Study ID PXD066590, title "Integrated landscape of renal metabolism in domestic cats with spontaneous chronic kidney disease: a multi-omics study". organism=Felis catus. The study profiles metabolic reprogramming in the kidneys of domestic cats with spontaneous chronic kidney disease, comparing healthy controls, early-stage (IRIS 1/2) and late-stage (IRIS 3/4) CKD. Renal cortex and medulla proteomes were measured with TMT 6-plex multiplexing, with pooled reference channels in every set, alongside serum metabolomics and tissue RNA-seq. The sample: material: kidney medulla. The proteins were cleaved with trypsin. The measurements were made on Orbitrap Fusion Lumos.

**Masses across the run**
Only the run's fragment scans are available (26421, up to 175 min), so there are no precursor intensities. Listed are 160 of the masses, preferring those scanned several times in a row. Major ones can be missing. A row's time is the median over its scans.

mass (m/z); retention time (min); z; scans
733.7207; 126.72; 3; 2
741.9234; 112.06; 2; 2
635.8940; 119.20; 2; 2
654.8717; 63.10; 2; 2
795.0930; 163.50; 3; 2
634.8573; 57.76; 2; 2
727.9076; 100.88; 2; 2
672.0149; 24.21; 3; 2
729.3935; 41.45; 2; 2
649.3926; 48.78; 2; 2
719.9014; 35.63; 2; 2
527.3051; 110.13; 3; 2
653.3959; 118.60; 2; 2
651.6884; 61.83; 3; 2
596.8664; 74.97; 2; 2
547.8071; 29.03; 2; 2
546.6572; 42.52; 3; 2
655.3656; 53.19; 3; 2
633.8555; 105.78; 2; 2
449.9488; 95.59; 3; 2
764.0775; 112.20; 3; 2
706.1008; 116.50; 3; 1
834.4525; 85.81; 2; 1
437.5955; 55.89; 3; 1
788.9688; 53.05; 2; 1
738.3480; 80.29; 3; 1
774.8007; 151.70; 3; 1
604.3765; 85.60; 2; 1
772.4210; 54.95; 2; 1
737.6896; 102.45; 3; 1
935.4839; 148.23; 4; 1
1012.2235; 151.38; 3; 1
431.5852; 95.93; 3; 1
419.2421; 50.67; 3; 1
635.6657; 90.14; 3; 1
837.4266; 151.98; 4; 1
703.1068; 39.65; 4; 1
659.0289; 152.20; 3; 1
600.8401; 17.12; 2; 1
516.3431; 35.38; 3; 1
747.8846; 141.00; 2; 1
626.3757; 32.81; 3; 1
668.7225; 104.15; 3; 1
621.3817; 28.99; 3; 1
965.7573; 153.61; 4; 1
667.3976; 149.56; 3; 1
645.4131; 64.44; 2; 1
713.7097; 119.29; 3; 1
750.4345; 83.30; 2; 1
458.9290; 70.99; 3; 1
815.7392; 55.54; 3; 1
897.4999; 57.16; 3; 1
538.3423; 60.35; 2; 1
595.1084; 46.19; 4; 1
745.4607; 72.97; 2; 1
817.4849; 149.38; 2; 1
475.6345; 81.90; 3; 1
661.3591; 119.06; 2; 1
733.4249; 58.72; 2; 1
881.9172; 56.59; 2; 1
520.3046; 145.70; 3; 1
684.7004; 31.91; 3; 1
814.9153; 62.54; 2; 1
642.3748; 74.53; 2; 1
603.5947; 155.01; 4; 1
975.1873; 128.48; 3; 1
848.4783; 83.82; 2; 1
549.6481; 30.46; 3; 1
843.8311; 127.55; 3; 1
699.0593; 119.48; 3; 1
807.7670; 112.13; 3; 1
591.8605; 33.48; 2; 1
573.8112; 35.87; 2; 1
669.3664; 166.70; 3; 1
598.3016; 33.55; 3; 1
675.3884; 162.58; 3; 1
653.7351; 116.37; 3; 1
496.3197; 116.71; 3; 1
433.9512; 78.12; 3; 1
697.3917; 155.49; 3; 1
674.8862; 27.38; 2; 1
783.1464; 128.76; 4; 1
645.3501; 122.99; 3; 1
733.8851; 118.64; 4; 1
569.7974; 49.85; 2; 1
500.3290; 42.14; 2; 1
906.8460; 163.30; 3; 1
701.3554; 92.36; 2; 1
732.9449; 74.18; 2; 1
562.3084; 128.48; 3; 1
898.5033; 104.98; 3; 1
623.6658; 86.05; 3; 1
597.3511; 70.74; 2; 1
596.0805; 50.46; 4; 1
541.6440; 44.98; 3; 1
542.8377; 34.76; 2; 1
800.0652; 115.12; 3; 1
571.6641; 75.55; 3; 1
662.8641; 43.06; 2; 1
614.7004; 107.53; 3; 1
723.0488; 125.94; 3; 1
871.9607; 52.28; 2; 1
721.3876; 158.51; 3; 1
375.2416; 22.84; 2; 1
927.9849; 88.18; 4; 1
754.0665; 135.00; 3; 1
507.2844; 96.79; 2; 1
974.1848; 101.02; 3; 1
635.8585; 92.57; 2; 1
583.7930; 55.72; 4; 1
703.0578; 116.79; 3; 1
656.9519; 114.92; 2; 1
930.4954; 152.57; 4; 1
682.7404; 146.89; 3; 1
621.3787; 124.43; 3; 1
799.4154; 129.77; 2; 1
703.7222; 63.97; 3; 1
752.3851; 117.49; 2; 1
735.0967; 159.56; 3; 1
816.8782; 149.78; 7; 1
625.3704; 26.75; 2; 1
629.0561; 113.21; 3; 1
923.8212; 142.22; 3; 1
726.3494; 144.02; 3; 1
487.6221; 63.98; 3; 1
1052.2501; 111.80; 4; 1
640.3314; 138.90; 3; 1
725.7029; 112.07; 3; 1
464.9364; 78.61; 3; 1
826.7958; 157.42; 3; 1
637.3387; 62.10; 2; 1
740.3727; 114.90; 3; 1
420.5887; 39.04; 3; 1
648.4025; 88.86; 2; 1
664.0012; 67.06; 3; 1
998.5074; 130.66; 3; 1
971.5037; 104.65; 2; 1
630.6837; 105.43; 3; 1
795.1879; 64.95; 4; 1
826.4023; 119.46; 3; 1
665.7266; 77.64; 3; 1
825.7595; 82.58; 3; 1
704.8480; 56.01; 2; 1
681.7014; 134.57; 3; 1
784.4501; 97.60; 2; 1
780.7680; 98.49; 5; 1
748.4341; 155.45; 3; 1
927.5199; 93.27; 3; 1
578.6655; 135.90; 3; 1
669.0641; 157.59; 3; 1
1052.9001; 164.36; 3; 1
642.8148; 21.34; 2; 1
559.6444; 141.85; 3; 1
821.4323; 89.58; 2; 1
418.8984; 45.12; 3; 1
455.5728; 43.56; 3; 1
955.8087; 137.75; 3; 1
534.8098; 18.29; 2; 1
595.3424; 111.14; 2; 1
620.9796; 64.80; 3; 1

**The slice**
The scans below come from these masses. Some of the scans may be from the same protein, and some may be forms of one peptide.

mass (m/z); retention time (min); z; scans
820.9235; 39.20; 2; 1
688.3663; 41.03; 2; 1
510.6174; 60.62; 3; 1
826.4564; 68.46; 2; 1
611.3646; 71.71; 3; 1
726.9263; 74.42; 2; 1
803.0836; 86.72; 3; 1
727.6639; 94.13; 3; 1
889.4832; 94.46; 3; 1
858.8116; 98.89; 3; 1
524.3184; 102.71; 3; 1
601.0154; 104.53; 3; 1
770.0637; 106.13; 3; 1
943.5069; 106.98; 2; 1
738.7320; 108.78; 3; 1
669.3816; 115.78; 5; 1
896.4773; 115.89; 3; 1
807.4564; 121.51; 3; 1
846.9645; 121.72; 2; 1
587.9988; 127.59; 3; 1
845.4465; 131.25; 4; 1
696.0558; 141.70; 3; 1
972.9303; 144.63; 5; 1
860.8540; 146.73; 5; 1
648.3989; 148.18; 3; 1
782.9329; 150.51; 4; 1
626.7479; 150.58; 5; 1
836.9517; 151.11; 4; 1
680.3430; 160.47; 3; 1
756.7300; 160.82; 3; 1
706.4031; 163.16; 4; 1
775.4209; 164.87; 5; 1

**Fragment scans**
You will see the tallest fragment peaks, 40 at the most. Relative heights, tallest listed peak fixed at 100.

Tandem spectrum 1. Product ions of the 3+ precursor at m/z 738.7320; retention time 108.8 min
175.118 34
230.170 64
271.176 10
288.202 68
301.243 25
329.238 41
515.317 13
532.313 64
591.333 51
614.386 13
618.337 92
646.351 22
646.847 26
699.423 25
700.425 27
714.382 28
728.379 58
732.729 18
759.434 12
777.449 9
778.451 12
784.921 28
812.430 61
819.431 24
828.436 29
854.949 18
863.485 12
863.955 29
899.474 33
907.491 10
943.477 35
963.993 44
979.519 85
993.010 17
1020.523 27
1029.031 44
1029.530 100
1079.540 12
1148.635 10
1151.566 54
Identified fragments:
mz,ion
175.118,y1
288.202,y2
646.351,y6
759.434,y7
979.519,y9
1151.566,y11
812.430,y13^2+
943.477,y15^2+
329.238,b1
591.333,b3
532.313,b5^2+
618.337,b7^2+
646.847,b8^2+
728.379,b9^2+
784.921,b10^2+
828.436,b11^2+
863.955,b12^2+
899.474,b13^2+
963.993,b14^2+
271.176,y2-NH3
819.431,b11-H2O^2+
854.949,b12-H2O^2+
301.243,a1
732.729,p-H2O^3+
230.170,tag ion
Assignment: (tmt)-VFDK(tmt)DGN(deam)GYISAAELR
Probability correct: 0.98
Not ruled out: none close

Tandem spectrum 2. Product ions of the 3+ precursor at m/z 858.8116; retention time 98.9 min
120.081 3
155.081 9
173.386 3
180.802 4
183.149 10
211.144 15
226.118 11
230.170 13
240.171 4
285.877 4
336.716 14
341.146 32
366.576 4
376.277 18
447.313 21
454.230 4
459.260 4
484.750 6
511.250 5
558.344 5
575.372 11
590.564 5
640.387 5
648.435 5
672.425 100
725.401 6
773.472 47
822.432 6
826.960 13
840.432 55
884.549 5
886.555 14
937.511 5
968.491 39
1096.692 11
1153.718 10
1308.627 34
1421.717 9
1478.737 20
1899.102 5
Identified fragments:
mz,ion
376.277,y1
447.313,y2
575.372,y3
672.425,y4
336.716,y4^2+
773.472,y5
886.555,y6
1096.692,y8
1153.718,y9
725.401,b7
840.432,b8
968.491,b9
484.750,b9^2+
1308.627,b13
1421.717,b14
1478.737,b15
558.344,y3-NH3
155.081,PG internal
183.149,PL-CO internal
211.144,PL internal
226.118,QP internal
341.146,DQP internal
454.230,PGADL internal
511.250,PGADLG internal
230.170,tag ion
Assignment: NLRVNAGDQPGADLGPLITPQAK(tmt)
Probability correct: 0.99
Not ruled out: none close

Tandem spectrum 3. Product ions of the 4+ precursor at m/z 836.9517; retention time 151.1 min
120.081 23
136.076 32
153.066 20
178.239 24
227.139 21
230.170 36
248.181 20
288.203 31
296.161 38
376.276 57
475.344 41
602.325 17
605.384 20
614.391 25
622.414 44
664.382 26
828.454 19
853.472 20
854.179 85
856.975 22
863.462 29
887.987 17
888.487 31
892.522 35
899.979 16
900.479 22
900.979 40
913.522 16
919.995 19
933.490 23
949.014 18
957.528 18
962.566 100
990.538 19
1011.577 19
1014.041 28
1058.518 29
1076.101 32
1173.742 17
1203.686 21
Identified fragments:
mz,ion
288.203,y2
863.462,y7
614.391,b7^2+
853.472,b11^2+
933.490,b12^2+
605.384,b7-H2O^2+
120.081,Imm-F
136.076,Imm-Y
230.170,tag ion
Assignment: (tmt)-K(tmt)ESIPLTFSEDC(cam)LYLNIYTPVDLR
Probability correct: 0.90
Not ruled out: none close

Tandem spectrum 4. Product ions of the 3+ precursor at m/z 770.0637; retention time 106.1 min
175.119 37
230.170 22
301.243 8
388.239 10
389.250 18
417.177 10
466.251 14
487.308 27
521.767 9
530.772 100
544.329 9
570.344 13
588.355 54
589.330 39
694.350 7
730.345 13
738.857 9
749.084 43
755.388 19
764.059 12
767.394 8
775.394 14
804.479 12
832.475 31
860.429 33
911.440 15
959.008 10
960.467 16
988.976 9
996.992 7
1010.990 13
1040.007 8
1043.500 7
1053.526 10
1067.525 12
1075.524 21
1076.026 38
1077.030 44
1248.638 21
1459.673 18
Identified fragments:
mz,ion
175.119,y1
389.250,y3
589.330,y5
775.394,y7
466.251,y8^2+
530.772,y9^2+
738.857,y13^2+
911.440,y16^2+
388.239,b2
487.308,b3
588.355,b4
832.475,b6
1248.638,b10
767.394,b12^2+
860.429,b14^2+
960.467,b16^2+
1010.990,b17^2+
1067.525,b18^2+
1043.500,y9-NH3
521.767,y9-H2O^2+
1459.673,y13-NH3
730.345,y13-NH3^2+
570.344,b4-H2O
804.479,a6
764.059,p-H2O^3+
417.177,PGFD internal
230.170,tag ion
Assignment: (tmt)-GTVTPFPGFDERADAETLR
Probability correct: 0.99
Not ruled out: none close

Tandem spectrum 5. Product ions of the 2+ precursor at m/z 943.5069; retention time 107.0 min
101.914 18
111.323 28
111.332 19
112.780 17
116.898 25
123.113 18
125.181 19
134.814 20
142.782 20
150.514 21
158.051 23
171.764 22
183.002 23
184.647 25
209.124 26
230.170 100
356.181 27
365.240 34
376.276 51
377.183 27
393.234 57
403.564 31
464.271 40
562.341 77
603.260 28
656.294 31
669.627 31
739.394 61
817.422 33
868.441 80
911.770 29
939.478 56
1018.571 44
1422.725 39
Identified fragments:
mz,ion
376.276,y1
562.341,y3
1018.571,y8
393.234,b1
464.271,b2
739.394,b4
868.441,b5
939.478,b6
817.422,y6-NH3
365.240,a1
230.170,tag ion
Assignment: (tmt)-YAFQEALNSAGEK(tmt)
Probability correct: 0.99
Not ruled out: none close

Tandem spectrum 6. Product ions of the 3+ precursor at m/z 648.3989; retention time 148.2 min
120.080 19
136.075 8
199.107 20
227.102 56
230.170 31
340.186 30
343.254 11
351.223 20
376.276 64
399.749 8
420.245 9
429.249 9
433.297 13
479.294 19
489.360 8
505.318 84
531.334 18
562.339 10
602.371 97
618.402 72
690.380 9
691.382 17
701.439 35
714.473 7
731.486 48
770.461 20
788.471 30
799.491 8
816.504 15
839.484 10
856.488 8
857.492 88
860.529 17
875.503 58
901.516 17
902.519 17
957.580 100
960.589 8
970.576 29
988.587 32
Identified fragments:
mz,ion
376.276,y1
433.297,y2
562.339,y3
691.382,y4
901.516,y6
343.254,b1
531.334,b3
602.371,b4
816.504,b6
340.186,PLE internal
230.170,tag ion
902.519,y6 13C
Assignment: (tmt)-LSTAITLLPLEEGK(tmt)
Probability correct: 0.99
Not ruled out: none close

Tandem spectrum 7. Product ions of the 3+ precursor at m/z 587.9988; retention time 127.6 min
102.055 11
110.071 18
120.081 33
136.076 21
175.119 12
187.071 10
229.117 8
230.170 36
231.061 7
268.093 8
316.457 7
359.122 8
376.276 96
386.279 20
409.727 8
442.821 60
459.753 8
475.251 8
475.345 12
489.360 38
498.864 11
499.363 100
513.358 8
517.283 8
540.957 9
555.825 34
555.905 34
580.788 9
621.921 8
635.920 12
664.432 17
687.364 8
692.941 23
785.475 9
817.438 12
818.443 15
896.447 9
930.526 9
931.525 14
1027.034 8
Identified fragments:
mz,ion
386.279,b3^2+
442.821,b4^2+
499.363,b5^2+
555.905,b6^2+
635.920,b7^2+
664.432,b8^2+
692.941,b9^2+
231.061,y2-H2O
359.122,GGED internal
102.055,Imm-E
230.170,tag ion
Assignment: (tmt)-K(tmt)ALLLLC(cam)GGEDD
Probability correct: 0.99
Not ruled out: none close

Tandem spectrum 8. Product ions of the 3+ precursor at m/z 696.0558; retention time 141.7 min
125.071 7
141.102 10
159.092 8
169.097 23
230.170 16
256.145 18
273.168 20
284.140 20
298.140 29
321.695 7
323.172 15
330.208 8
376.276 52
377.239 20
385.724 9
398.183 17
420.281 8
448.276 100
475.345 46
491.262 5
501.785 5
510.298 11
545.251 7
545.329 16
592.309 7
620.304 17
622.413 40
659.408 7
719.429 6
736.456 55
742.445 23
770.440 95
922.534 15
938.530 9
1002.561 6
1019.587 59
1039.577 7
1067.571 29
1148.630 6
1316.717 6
Identified fragments:
mz,ion
376.276,y1
475.345,y2
622.413,y3
736.456,y4
922.534,y5
1019.587,y6
510.298,y6^2+
1148.630,y7
1316.717,y9
377.239,b1
448.276,b2
545.329,b3
770.440,b5
938.530,b7
1067.571,b8
719.429,y4-NH3
1002.561,y6-NH3
501.785,y6-NH3^2+
420.281,a2
742.445,a5
1039.577,a8
141.102,AP-CO internal
169.097,AP internal
256.145,PW-CO internal
284.140,PW internal
298.140,PAE internal
323.172,PPQ internal
398.183,PWN internal
491.262,PPQPA internal
545.251,PWNF internal
620.304,PPQPAE internal
159.092,Imm-W
230.170,tag ion
Assignment: (tmt)-FAPPQPAEPWNFVK(tmt)
Probability correct: 0.99
Not ruled out: none close

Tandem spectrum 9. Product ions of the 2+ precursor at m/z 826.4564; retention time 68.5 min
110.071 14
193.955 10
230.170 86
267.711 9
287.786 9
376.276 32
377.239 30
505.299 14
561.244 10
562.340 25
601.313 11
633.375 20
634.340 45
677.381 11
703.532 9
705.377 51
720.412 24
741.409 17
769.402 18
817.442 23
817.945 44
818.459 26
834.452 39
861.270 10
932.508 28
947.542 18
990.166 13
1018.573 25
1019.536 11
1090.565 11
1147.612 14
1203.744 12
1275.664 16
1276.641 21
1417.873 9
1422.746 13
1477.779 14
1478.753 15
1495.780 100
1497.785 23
Compared with scan 5, this peptide measures about 234.10 Da lighter. Shared peaks include scan 5's y1, y3 and y8. Shifted by that mass: scan 5's b4 to 505.299 (b2 here), b5 to 634.340 (b3 here), b6 to 705.377 (b4 here).
Identified fragments:
mz,ion
376.276,y1
562.340,y3
633.375,y4
720.412,y5
834.452,y6
947.542,y7
1018.573,y8
1275.664,y10
377.239,b1
505.299,b2
634.340,b3
705.377,b4
818.459,b5
932.508,b6
1019.536,b7
1090.565,b8
1147.612,b9
1276.641,b10
677.381,a4
817.442,p-H2O^2+
817.945,p-NH3^2+
230.170,tag ion
Assignment: (tmt)-FQEALNSAGEK(tmt)
Probability correct: 0.99
Not ruled out: none close

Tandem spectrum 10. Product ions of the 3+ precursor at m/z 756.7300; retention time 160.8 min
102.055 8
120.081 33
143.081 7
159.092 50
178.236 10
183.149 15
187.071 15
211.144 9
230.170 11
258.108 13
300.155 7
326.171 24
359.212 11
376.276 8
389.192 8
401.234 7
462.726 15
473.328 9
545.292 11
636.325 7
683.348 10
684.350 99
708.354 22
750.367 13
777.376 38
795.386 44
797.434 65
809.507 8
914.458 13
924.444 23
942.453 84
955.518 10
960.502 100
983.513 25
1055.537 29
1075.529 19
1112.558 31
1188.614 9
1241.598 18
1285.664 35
Identified fragments:
mz,ion
636.325,y5
750.367,y6
960.502,y8
1075.529,y9
1188.614,y10
1285.664,y11
401.234,b2
684.350,b5
797.434,b6
983.513,b7
955.518,a7
183.149,PL-CO internal
187.071,AD internal
211.144,PL internal
300.155,ADI internal
326.171,PLD internal
120.081,Imm-F
159.092,Imm-W
230.170,tag ion
Assignment: (tmt)-NGPADIWPLDPLNGAWFR
Probability correct: 0.99
Not ruled out: none close

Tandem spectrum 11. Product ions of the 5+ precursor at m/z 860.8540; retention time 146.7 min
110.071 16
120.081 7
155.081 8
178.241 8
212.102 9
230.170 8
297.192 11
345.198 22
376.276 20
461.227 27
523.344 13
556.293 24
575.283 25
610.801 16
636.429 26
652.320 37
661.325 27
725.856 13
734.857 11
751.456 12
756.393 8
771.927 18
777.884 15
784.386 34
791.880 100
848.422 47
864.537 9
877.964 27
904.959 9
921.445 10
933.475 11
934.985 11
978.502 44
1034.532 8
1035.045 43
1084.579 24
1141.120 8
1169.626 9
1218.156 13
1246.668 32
Identified fragments:
mz,ion
376.276,y1
523.344,y2
636.429,y3
751.456,y4
864.537,y5
771.927,y10^2+
877.964,y12^2+
934.985,y13^2+
978.502,y14^2+
1035.045,y15^2+
1084.579,y16^2+
1141.120,y17^2+
1169.626,y18^2+
1218.156,y19^2+
1246.668,y20^2+
345.198,b1
556.293,b3
784.386,b5
921.445,b6
461.227,b6^2+
1034.532,b7
575.283,b8^2+
610.801,b9^2+
661.325,b10^2+
734.857,b11^2+
791.880,b12^2+
848.422,b13^2+
904.959,b14^2+
933.475,b15^2+
652.320,b10-H2O^2+
725.856,b11-H2O^2+
756.393,a5
155.081,GP internal
212.102,PN internal
110.071,Imm-H
120.081,Imm-F
230.170,tag ion
Assignment: (tmt)-DPNPMHIDATFNIIGPGLVLSNPDRPC(cam)HQIDLFK(tmt)
Probability correct: 0.99
Not ruled out: none close

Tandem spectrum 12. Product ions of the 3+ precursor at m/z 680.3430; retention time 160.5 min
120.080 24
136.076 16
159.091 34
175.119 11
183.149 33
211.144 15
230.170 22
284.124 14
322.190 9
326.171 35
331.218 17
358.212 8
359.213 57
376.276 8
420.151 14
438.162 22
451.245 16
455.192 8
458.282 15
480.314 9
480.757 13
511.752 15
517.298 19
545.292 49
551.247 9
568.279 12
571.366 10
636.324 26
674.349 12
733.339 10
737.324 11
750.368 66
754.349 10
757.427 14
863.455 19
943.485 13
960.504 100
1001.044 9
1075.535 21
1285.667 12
Relative to scan 10, the neutral mass is about 229.16 Da lighter. The peaks in common include scan 10's y5, y6, y8, y9 and y11. Shifted by that mass: that scan's b5 to 455.192, b6 to 568.279, b7 to 754.349.
Identified fragments:
mz,ion
175.119,y1
322.190,y2
636.324,y5
750.368,y6
863.455,y7
960.504,y8
480.757,y8^2+
1075.535,y9
1285.667,y11
455.192,b5
568.279,b6
754.349,b7
733.339,y6-NH3
943.485,y8-NH3
438.162,b5-NH3
551.247,b6-NH3
737.324,b7-NH3
674.349,p-H2O^3+
183.149,PL-CO internal
211.144,PL internal
284.124,PAD internal
326.171,PLD internal
120.080,Imm-F
159.091,Imm-W
Assignment: NGPADIWPLDPLNGAWFR
Probability correct: 0.99
Not ruled out: none close

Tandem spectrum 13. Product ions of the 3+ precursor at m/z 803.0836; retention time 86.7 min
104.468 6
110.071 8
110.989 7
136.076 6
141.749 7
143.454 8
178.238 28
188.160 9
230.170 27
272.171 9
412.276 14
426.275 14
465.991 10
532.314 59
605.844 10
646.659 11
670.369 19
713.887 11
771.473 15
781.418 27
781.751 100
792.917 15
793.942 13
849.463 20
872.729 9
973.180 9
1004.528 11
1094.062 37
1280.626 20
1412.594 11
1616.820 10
Identified fragments:
mz,ion
272.171,y2
426.275,b3^2+
532.314,b5^2+
605.844,b6^2+
670.369,b7^2+
713.887,b8^2+
792.917,b10^2+
849.463,b11^2+
1280.626,y12-CH4SO
781.751,p-CH4SO^3+
136.076,Imm-Y
230.170,tag ion
Assignment: (tmt)-YK(tmt)TPDFESTGLYGAM(ox)PR
Probability correct: 0.99
Not ruled out: none close

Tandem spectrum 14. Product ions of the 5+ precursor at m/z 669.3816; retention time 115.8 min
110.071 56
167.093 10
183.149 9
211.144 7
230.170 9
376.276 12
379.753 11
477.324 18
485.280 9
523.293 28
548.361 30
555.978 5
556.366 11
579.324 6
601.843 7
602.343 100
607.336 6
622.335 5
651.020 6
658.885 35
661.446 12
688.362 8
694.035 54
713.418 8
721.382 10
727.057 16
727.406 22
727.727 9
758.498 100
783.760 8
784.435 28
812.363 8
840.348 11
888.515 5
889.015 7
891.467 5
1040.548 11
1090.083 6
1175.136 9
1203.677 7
Identified fragments:
mz,ion
376.276,y1
477.324,y2
548.361,y3
661.446,y4
758.498,y5
379.753,y5^2+
888.515,y15^2+
1203.677,b6
602.343,b6^2+
658.885,b7^2+
485.280,b8^3+
784.435,b9^2+
523.293,b9^3+
579.324,b11^3+
651.020,b13^3+
1040.548,b14^2+
694.035,b14^3+
1090.083,b15^2+
727.057,b15^3+
1175.136,b17^2+
783.760,b17^3+
183.149,PL-CO internal
211.144,PL internal
110.071,Imm-H
230.170,tag ion
889.015,y15^2+ 13C
Assignment: (tmt)-SDK(tmt)WIDIHNPATNEVIGHVPLATK(tmt)
Probability correct: 0.99
Not ruled out: none close

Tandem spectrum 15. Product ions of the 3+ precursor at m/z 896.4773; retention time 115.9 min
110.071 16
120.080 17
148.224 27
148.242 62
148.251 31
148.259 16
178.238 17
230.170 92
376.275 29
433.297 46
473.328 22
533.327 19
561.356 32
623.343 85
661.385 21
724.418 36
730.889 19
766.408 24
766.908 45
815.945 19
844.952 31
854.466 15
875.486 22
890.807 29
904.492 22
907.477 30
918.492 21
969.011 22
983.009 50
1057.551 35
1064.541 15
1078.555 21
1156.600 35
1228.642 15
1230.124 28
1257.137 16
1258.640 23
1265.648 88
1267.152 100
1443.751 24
Identified fragments:
mz,ion
376.275,y1
433.297,y2
561.356,y3
724.418,y4
1057.551,y7
533.327,b3
661.385,b4
875.486,b6
623.343,b9^2+
730.889,b11^2+
766.408,b12^2+
815.945,b13^2+
1228.642,b9-NH3
1443.751,b11-NH3
890.807,p-NH3^3+
120.080,Imm-F
230.170,tag ion
Assignment: (tmt)-FGVQVDRVDQSAVGFEYQGK(tmt)
Probability correct: 0.99
Not ruled out: none close

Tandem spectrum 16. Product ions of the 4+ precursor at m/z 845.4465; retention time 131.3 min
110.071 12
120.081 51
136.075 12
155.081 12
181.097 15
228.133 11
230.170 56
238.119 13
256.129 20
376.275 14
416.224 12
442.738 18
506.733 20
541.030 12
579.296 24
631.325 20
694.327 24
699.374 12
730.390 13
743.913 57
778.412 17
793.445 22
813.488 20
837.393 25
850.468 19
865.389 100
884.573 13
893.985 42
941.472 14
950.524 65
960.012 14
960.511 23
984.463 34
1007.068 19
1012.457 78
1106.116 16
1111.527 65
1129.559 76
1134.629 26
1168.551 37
Identified fragments:
mz,ion
376.275,y1
699.374,y3
1129.559,y7
743.913,y8^2+
793.445,y9^2+
850.468,y10^2+
893.985,y11^2+
950.524,y12^2+
1007.068,y13^2+
1106.116,y15^2+
1134.629,y16^2+
579.296,b3
694.327,b4
865.389,b6
1012.457,b7
1111.527,b8
1168.551,b9
837.393,a6
984.463,a7
155.081,GP internal
238.119,GPT-H2O internal
256.129,GPT internal
120.081,Imm-F
136.075,Imm-Y
230.170,tag ion
Assignment: (tmt)-GYEN(deam)GNFVGPTIISNVK(tmt)PTMTC(cam)YK(tmt)
Probability correct: 0.98
Not ruled out: none close

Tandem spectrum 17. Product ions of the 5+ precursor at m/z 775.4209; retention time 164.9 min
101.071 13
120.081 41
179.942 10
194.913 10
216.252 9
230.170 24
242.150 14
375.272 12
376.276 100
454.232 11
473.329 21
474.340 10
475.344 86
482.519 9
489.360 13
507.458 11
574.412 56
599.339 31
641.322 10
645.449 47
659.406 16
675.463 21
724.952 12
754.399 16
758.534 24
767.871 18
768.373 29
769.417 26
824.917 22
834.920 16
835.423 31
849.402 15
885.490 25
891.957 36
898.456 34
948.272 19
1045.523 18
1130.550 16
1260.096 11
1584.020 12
Identified fragments:
mz,ion
376.276,y1
475.344,y2
574.412,y3
645.449,y4
758.534,y5
641.322,b3
754.399,b4
898.456,b6
1045.523,b7
1130.550,b17^2+
242.150,QI internal
101.071,Imm-Q
120.081,Imm-F
230.170,tag ion
Assignment: (tmt)-YM(ox)TISGFQIEETIDRETSGNLEQLLLAVVK(tmt) isolated at M+1
Probability correct: 0.75
Not ruled out: (tmt)-YM(ox)TISGFQIEETIDRETSGN(deam)LEQLLLAVVK(tmt), probability 0.15
Either deamidation, or the instrument picked a heavier isotope.

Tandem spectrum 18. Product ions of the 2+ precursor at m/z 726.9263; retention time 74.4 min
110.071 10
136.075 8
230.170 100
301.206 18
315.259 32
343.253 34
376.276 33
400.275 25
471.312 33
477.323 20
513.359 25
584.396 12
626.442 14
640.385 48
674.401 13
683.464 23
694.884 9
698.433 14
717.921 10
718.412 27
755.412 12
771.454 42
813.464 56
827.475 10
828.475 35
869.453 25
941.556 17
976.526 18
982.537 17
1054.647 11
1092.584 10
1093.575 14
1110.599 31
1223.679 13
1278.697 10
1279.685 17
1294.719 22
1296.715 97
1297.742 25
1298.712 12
Identified fragments:
mz,ion
376.276,y1
477.323,y2
640.385,y3
755.412,y4
869.453,y5
982.537,y6
1110.599,y7
343.253,b1
471.312,b2
584.396,b3
698.433,b4
813.464,b5
976.526,b6
1092.584,y7-H2O
1093.575,y7-NH3
315.259,a1
717.921,p-H2O^2+
718.412,p-NH3^2+
136.075,Imm-Y
230.170,tag ion
Assignment: (tmt)-IQLNDYTK(tmt)
Probability correct: 0.99
Not ruled out: none close

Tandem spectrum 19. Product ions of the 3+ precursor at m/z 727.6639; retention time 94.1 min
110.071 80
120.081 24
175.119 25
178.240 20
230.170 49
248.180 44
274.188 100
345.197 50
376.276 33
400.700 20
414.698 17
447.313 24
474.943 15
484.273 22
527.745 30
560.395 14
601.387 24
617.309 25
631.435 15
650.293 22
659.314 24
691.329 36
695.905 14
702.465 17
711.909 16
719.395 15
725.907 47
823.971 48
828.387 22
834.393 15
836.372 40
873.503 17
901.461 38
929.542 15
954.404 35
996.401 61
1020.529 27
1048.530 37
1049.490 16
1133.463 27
Identified fragments:
mz,ion
175.119,y1
274.188,y2
650.293,y5
836.372,y6
996.401,y7
1133.463,y8
345.197,b1
617.309,b4
901.461,b8
1048.530,b9
954.404,b15^2+
1020.529,a9
110.071,Imm-H
120.081,Imm-F
230.170,tag ion
Assignment: (tmt)-N(deam)ANSLGGGFHC(cam)WTC(cam)DVR
Probability correct: 0.98
Not ruled out: none close

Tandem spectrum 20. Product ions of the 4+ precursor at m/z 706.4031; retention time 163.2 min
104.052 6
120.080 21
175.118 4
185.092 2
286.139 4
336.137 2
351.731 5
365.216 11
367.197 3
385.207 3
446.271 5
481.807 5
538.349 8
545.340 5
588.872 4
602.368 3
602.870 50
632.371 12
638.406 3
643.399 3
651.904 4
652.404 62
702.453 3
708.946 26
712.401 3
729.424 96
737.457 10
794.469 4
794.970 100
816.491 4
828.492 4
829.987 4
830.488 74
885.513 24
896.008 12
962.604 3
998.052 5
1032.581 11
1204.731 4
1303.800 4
Identified fragments:
mz,ion
175.118,y1
446.271,y4
545.340,y5
632.371,y6
729.424,y7
365.216,y7^2+
828.492,y8
885.513,y9
1032.581,y10
702.453,b2
351.731,b2^2+
962.604,b4
481.807,b4^2+
538.349,b5^2+
1204.731,b6
602.870,b6^2+
1303.800,b7
652.404,b7^2+
708.946,b8^2+
737.457,b9^2+
794.970,b10^2+
830.488,b11^2+
896.008,b12^2+
998.052,b14^2+
712.401,y7-NH3
643.399,b7-H2O^2+
185.092,PS internal
286.139,LGD internal
336.137,MFG internal
385.207,VLGD internal
104.052,Imm-M
120.080,Imm-F
Assignment: (tmt)-K(tmt)DLFLEVLGDAMFGVPSVTVAR
Probability correct: 0.99
Not ruled out: none close

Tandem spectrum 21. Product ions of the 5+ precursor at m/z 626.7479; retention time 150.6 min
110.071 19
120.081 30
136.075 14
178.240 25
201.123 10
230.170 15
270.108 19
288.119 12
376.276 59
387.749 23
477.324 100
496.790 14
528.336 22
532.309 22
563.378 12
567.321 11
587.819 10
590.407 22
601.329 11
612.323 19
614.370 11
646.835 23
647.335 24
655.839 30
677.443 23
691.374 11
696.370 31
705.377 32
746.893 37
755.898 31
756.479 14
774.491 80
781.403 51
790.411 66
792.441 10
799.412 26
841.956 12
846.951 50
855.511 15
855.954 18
Identified fragments:
mz,ion
376.276,y1
477.324,y2
590.407,y3
677.443,y4
774.491,y5
387.749,y5^2+
528.336,b3
855.511,b6
496.790,b7^2+
532.309,b8^2+
612.323,b9^2+
655.839,b10^2+
705.377,b11^2+
755.898,b12^2+
799.412,b13^2+
855.954,b14^2+
756.479,y5-H2O
587.819,y9-H2O^2+
646.835,b10-H2O^2+
696.370,b11-H2O^2+
746.893,b12-H2O^2+
790.411,b13-H2O^2+
846.951,b14-H2O^2+
201.123,VT internal
270.108,GET-H2O internal
288.119,GET internal
110.071,Imm-H
230.170,tag ion
647.335,b10-H2O^2+ 13C
Assignment: (tmt)-GLQVVEHAC(cam)SVTSLLLGETMPSITK(tmt) isolated at M+1
Probability correct: 0.99
Not ruled out: none close

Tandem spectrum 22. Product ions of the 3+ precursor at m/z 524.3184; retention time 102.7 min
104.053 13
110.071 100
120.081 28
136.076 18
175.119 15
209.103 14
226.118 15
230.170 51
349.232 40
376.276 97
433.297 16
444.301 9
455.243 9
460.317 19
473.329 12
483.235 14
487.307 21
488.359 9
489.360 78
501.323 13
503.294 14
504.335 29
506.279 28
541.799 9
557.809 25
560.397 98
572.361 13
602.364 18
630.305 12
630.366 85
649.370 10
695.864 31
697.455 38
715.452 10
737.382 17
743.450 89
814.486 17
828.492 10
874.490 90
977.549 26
Identified fragments:
mz,ion
376.276,y1
489.360,y2
560.397,y3
697.455,y4
349.232,y4^2+
828.492,y5
444.301,b2
501.323,b3
630.366,b4
743.450,b5
874.490,b6
506.279,b7^2+
541.799,b8^2+
473.329,a3
715.452,a5
209.103,HA internal
104.053,Imm-M
110.071,Imm-H
230.170,tag ion
Assignment: (tmt)-ITGEIMHALK(tmt)
Probability correct: 0.99
Not ruled out: none close

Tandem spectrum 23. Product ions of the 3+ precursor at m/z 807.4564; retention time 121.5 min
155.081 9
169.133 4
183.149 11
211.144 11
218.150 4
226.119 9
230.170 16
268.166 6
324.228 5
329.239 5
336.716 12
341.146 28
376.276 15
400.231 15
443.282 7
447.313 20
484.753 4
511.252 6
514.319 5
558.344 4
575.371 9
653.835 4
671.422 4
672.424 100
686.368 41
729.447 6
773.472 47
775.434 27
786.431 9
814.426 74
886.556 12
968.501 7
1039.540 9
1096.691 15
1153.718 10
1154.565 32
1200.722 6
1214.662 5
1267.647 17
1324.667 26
Against scan 2, this peptide measures about 154.07 Da lighter. The peaks in common include that scan's y2, y3, y4, y4^2+, y5, y6, y8 and y9. Moved by the same mass: that scan's b8 to 686.368 (b5 here), b9 to 814.426 (b6 here), b13 to 1154.565 (b10 here), b14 to 1267.647 (b11 here), b15 to 1324.667 (b12 here).
Identified fragments:
mz,ion
376.276,y1
447.313,y2
575.371,y3
672.424,y4
336.716,y4^2+
773.472,y5
886.556,y6
1096.691,y8
1153.718,y9
329.239,b1
443.282,b2
514.319,b3
686.368,b5
814.426,b6
968.501,b8
1039.540,b9
1154.565,b10
1267.647,b11
1324.667,b12
558.344,y3-NH3
786.431,a6
155.081,PG internal
183.149,PL-CO internal
211.144,PL internal
226.119,QP internal
268.166,LGP internal
324.228,PLI internal
341.146,DQP internal
511.252,PGADLG internal
230.170,tag ion
Assignment: (tmt)-VNAGDQPGADLGPLITPQAK(tmt)
Probability correct: 0.99
Not ruled out: none close

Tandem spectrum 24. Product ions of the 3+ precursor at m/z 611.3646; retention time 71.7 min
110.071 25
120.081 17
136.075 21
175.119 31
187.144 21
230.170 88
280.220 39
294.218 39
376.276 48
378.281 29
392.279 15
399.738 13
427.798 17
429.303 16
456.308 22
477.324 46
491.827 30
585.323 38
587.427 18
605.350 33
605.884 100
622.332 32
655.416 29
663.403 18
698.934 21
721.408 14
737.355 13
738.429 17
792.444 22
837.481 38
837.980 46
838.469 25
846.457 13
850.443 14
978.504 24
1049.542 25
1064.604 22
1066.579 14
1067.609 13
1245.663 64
Identified fragments:
mz,ion
175.119,y1
622.332,y5
737.355,y6
850.443,y7
978.504,y9
1049.542,y10
1245.663,y12
587.427,b1
294.218,b1^2+
392.279,b3^2+
427.798,b4^2+
456.308,b5^2+
491.827,b6^2+
605.884,b8^2+
655.416,b9^2+
698.934,b10^2+
120.081,Imm-F
230.170,tag ion
Assignment: (tmt)-K(tmt)PVAGALDVSFNR
Probability correct: 0.99
Not ruled out: none close

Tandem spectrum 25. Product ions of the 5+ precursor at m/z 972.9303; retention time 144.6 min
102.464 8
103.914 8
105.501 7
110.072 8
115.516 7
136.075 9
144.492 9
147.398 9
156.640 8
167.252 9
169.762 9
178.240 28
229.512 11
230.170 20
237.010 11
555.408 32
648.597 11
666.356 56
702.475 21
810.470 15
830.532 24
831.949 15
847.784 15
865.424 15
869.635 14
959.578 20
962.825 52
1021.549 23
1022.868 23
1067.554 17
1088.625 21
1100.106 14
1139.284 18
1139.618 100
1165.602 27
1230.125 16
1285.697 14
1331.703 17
Identified fragments:
mz,ion
831.949,y10^2+
1067.554,y15^2+
1165.602,y17^2+
1230.125,y18^2+
1021.549,y21^3+
1139.618,y25^3+
555.408,b3
702.475,b4
830.532,b5
959.578,b6
1088.625,b7
1331.703,b9
230.170,tag ion
Assignment: (tmt)-VLIFQEENEIPASVFVK(tmt)EPVSSPAEEK(tmt)EELADENK(tmt)
Probability correct: 0.90
Not ruled out: none close

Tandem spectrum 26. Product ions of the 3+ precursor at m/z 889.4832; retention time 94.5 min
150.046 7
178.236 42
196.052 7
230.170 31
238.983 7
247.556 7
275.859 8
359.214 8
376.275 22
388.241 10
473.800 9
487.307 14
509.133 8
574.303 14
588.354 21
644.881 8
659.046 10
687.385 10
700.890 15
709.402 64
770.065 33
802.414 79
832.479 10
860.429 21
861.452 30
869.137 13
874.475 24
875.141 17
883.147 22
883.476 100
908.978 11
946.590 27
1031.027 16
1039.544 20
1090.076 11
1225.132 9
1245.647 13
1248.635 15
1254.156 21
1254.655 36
Identified fragments:
mz,ion
376.275,y1
946.590,y6
473.800,y6^2+
644.881,y9^2+
709.402,y10^2+
1039.544,y16^2+
1090.076,y17^2+
388.241,b2
487.307,b3
588.354,b4
832.479,b6
1248.635,b10
860.429,b14^2+
700.890,y10-NH3^2+
908.978,y14-NH3^2+
1031.027,y16-NH3^2+
883.147,p-H2O^3+
883.476,p-NH3^3+
230.170,tag ion
Assignment: (tmt)-GTVTPFPGFDERADAETLRK(tmt) isolated at M+1
Probability correct: 0.90
Not ruled out: none close

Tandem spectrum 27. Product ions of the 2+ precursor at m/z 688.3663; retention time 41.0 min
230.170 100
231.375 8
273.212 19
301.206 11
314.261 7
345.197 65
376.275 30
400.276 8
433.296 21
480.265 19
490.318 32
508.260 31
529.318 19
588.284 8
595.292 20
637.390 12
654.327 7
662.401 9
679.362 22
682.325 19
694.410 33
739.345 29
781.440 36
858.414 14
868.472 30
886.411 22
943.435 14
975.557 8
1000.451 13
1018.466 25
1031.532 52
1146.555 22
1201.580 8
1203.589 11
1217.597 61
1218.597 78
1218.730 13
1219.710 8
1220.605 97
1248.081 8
Identified fragments:
mz,ion
376.275,y1
433.296,y2
490.318,y3
637.390,y4
694.410,y5
781.440,y6
868.472,y7
1031.532,y8
345.197,b1
508.260,b2
595.292,b3
682.325,b4
739.345,b5
886.411,b6
943.435,b7
1000.451,b8
480.265,a2
654.327,a4
858.414,a6
679.362,p-H2O^2+
230.170,tag ion
Assignment: (tmt)-DYSSGFGGK(tmt)
Probability correct: 0.99
Not ruled out: none close

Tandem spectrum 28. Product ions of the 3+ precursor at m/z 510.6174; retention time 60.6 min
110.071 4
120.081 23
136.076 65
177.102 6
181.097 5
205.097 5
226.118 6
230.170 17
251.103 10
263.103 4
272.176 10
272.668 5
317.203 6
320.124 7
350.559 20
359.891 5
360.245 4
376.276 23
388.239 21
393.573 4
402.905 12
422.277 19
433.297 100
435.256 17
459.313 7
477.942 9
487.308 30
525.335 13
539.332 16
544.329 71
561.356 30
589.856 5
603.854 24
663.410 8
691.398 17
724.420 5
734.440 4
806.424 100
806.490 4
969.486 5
Identified fragments:
mz,ion
376.276,y1
433.297,y2
561.356,y3
724.420,y4
317.203,b1
388.239,b2
487.308,b3
544.329,b4
691.398,b5
806.424,b6
969.486,b7
272.668,y3-NH3^2+
360.245,a2
459.313,a3
177.102,GF-CO internal
205.097,GF internal
263.103,FD internal
320.124,GFD internal
120.081,Imm-F
136.076,Imm-Y
230.170,tag ion
Assignment: (tmt)-SAVGFDYQGK(tmt)
Probability correct: 0.99
Not ruled out: none close

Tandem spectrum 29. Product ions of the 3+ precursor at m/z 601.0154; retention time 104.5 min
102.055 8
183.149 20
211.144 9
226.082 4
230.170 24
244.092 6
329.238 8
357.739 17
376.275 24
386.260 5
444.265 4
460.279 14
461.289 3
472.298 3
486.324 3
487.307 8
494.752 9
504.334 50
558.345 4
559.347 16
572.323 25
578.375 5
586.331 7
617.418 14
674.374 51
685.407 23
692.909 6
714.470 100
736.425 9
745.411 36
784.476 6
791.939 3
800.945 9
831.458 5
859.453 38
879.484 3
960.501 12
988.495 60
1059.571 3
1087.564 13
Identified fragments:
mz,ion
376.275,y1
504.334,y2
617.418,y3
714.470,y4
357.739,y4^2+
329.238,b1
460.279,b2
559.347,b3
674.374,b4
745.411,b5
859.453,b6
988.495,b7
1087.564,b8
486.324,y2-H2O
487.307,y2-NH3
831.458,a6
960.501,a7
1059.571,a8
183.149,PI-CO internal
211.144,PI internal
226.082,NE-H2O internal
244.092,NE internal
102.055,Imm-E
230.170,tag ion
Assignment: (tmt)-VMVDANEVPIQK(tmt)
Probability correct: 0.99
Not ruled out: none close

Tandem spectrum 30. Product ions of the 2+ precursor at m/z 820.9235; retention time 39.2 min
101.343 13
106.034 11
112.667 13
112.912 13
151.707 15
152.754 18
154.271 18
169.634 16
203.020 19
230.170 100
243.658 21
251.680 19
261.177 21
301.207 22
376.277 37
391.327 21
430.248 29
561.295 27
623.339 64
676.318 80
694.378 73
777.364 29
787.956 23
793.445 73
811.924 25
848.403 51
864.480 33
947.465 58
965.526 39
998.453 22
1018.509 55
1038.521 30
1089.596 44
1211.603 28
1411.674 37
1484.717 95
Identified fragments:
mz,ion
376.277,y1
623.339,y3
694.378,y4
793.445,y5
864.480,y6
965.526,y7
1211.603,y9
301.207,b1
430.248,b2
561.295,b3
676.318,b4
777.364,b5
848.403,b6
947.465,b7
1018.509,b8
811.924,p-H2O^2+
230.170,tag ion
Assignment: (tmt)-AEMDTAVASC(cam)K(tmt)
Probability correct: 0.99
Not ruled out: none close

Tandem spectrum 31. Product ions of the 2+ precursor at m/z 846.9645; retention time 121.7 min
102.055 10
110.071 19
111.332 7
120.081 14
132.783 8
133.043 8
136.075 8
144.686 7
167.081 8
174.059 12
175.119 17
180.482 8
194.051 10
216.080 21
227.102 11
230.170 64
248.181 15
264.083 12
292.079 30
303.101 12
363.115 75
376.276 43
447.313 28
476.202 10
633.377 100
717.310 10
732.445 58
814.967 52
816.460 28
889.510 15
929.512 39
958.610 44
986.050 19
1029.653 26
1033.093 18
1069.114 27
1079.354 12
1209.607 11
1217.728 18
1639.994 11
Identified fragments:
mz,ion
376.276,y1
447.313,y2
633.377,y4
732.445,y5
958.610,y7
1029.653,y8
1217.728,y10
292.079,b2
363.115,b3
476.202,b4
717.310,b7-H2O
133.043,a1
264.083,a2
102.055,Imm-E
230.170,tag ion
Assignment: C(cam)MALSTAILVGEAK(tmt)
Probability correct: 0.99
Not ruled out: none close

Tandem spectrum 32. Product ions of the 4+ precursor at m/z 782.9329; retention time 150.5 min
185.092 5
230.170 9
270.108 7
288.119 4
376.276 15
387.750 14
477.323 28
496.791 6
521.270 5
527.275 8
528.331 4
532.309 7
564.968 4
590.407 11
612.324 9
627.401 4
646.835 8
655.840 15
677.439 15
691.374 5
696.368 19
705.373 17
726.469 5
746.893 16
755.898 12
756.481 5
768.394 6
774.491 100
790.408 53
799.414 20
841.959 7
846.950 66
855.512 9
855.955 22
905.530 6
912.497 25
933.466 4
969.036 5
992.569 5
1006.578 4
Identified fragments:
mz,ion
376.276,y1
477.323,y2
590.407,y3
677.439,y4
774.491,y5
387.750,y5^2+
905.530,y6
1006.578,y7
528.331,b3
627.401,b4
726.469,b5
855.512,b6
992.569,b7
496.791,b7^2+
532.309,b8^2+
612.324,b9^2+
655.840,b10^2+
705.373,b11^2+
755.898,b12^2+
799.414,b13^2+
855.955,b14^2+
912.497,b15^2+
969.036,b16^2+
756.481,y5-H2O
646.835,b10-H2O^2+
696.368,b11-H2O^2+
746.893,b12-H2O^2+
790.408,b13-H2O^2+
846.950,b14-H2O^2+
185.092,PS internal
270.108,GET-H2O internal
288.119,GET internal
230.170,tag ion
Assignment: (tmt)-GLQVVEHAC(cam)SVTSLLLGETMPSITK(tmt)
Probability correct: 0.99
Not ruled out: none close

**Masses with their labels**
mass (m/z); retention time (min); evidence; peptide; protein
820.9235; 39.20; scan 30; (tmt)-AEMDTAVASC(cam)K(tmt); ALDH6A1
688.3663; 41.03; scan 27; (tmt)-DYSSGFGGK(tmt); CTTN
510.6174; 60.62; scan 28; (tmt)-SAVGFDYQGK(tmt); CTTN
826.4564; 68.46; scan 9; (tmt)-FQEALNSAGEK(tmt); Thioredoxin domain-containing protein (A0ABI7Z5B6)
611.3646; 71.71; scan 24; (tmt)-K(tmt)PVAGALDVSFNR; COP9 signalosome complex subunit 8 (A0ABI7WWX5)
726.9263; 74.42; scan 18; (tmt)-IQLNDYTK(tmt); DPP4
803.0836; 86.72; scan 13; (tmt)-YK(tmt)TPDFESTGLYGAM(ox)PR; GATM
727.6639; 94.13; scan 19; (tmt)-N(deam)ANSLGGGFHC(cam)WTC(cam)DVR; GATM
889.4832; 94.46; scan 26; (tmt)-GTVTPFPGFDERADAETLRK(tmt) isolated at M+1; ANXA5
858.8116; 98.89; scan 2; NLRVNAGDQPGADLGPLITPQAK(tmt); ALDH6A1
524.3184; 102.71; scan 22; (tmt)-ITGEIMHALK(tmt); PDLIM7
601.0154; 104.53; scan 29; (tmt)-VMVDANEVPIQK(tmt); GATM
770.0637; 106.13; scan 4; (tmt)-GTVTPFPGFDERADAETLR; ANXA5
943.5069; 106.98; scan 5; (tmt)-YAFQEALNSAGEK(tmt); Thioredoxin domain-containing protein (A0ABI7Z5B6)
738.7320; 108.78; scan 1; (tmt)-VFDK(tmt)DGN(deam)GYISAAELR; NFYB
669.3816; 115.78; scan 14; (tmt)-SDK(tmt)WIDIHNPATNEVIGHVPLATK(tmt); ALDH6A1
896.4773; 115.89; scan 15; (tmt)-FGVQVDRVDQSAVGFEYQGK(tmt); CTTN
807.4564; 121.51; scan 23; (tmt)-VNAGDQPGADLGPLITPQAK(tmt); ALDH6A1
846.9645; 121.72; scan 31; C(cam)MALSTAILVGEAK(tmt); ALDH6A1
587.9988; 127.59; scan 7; (tmt)-K(tmt)ALLLLC(cam)GGEDD; ANXA5
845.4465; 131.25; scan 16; (tmt)-GYEN(deam)GNFVGPTIISNVK(tmt)PTMTC(cam)YK(tmt); ALDH6A1
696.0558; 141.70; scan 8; (tmt)-FAPPQPAEPWNFVK(tmt); CES-K1
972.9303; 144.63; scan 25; (tmt)-VLIFQEENEIPASVFVK(tmt)EPVSSPAEEK(tmt)EELADENK(tmt); CAVIN2
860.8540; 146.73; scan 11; (tmt)-DPNPMHIDATFNIIGPGLVLSNPDRPC(cam)HQIDLFK(tmt); GATM
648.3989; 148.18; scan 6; (tmt)-LSTAITLLPLEEGK(tmt); PHLDB1
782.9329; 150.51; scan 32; (tmt)-GLQVVEHAC(cam)SVTSLLLGETMPSITK(tmt); ALDH6A1
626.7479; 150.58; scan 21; (tmt)-GLQVVEHAC(cam)SVTSLLLGETMPSITK(tmt) isolated at M+1; ALDH6A1
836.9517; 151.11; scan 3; (tmt)-K(tmt)ESIPLTFSEDC(cam)LYLNIYTPVDLR; CES-K1
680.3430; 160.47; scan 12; NGPADIWPLDPLNGAWFR; NAAA
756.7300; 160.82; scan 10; (tmt)-NGPADIWPLDPLNGAWFR; NAAA
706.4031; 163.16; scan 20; (tmt)-K(tmt)DLFLEVLGDAMFGVPSVTVAR; CES-K1
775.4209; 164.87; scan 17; (tmt)-YM(ox)TISGFQIEETIDRETSGNLEQLLLAVVK(tmt) isolated at M+1 (uncertain); ANXA5

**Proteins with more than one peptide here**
- Scans 2, 14, 16, 21, 23, 30, 31 and 32: 7 peptides of methylmalonate-semialdehyde dehydrogenase (CoA acylating) (ALDH6A1, A0ABI8AAA9). These scans cover residues 88-122, 176-200, 352-365, 377-399 and 427-450 of its 570 residues.
- Scans 3, 8 and 20: 3 peptides of Carboxylic ester hydrolase (CES-K1, Q766D7). These scans cover residues 66-79, 106-129 and 413-434 of its 566 residues.
- Scans 4, 7, 17 and 26: 4 peptides of Annexin (ANXA5, A0ABI7XV86). These scans cover residues 9-28, 215-244 and 312-323 of its 323 residues.
- Scans 5 and 9: 2 peptides of Thioredoxin domain-containing protein (A0ABI7Z5B6). These scans cover residues 5-17 of its 66 residues.
- Scans 11, 13, 19 and 29: 4 peptides of Glycine amidinotransferase (GATM, A0ABI8A4C5). These scans cover residues 185-201, 330-363, 402-413 and 429-445 of its 455 residues.
- Scans 15, 27 and 28: 3 peptides of SH3 domain-containing protein (CTTN, A0ABI8AHT1). These scans cover residues 208-227, 236-244 and 255-264 of its 585 residues.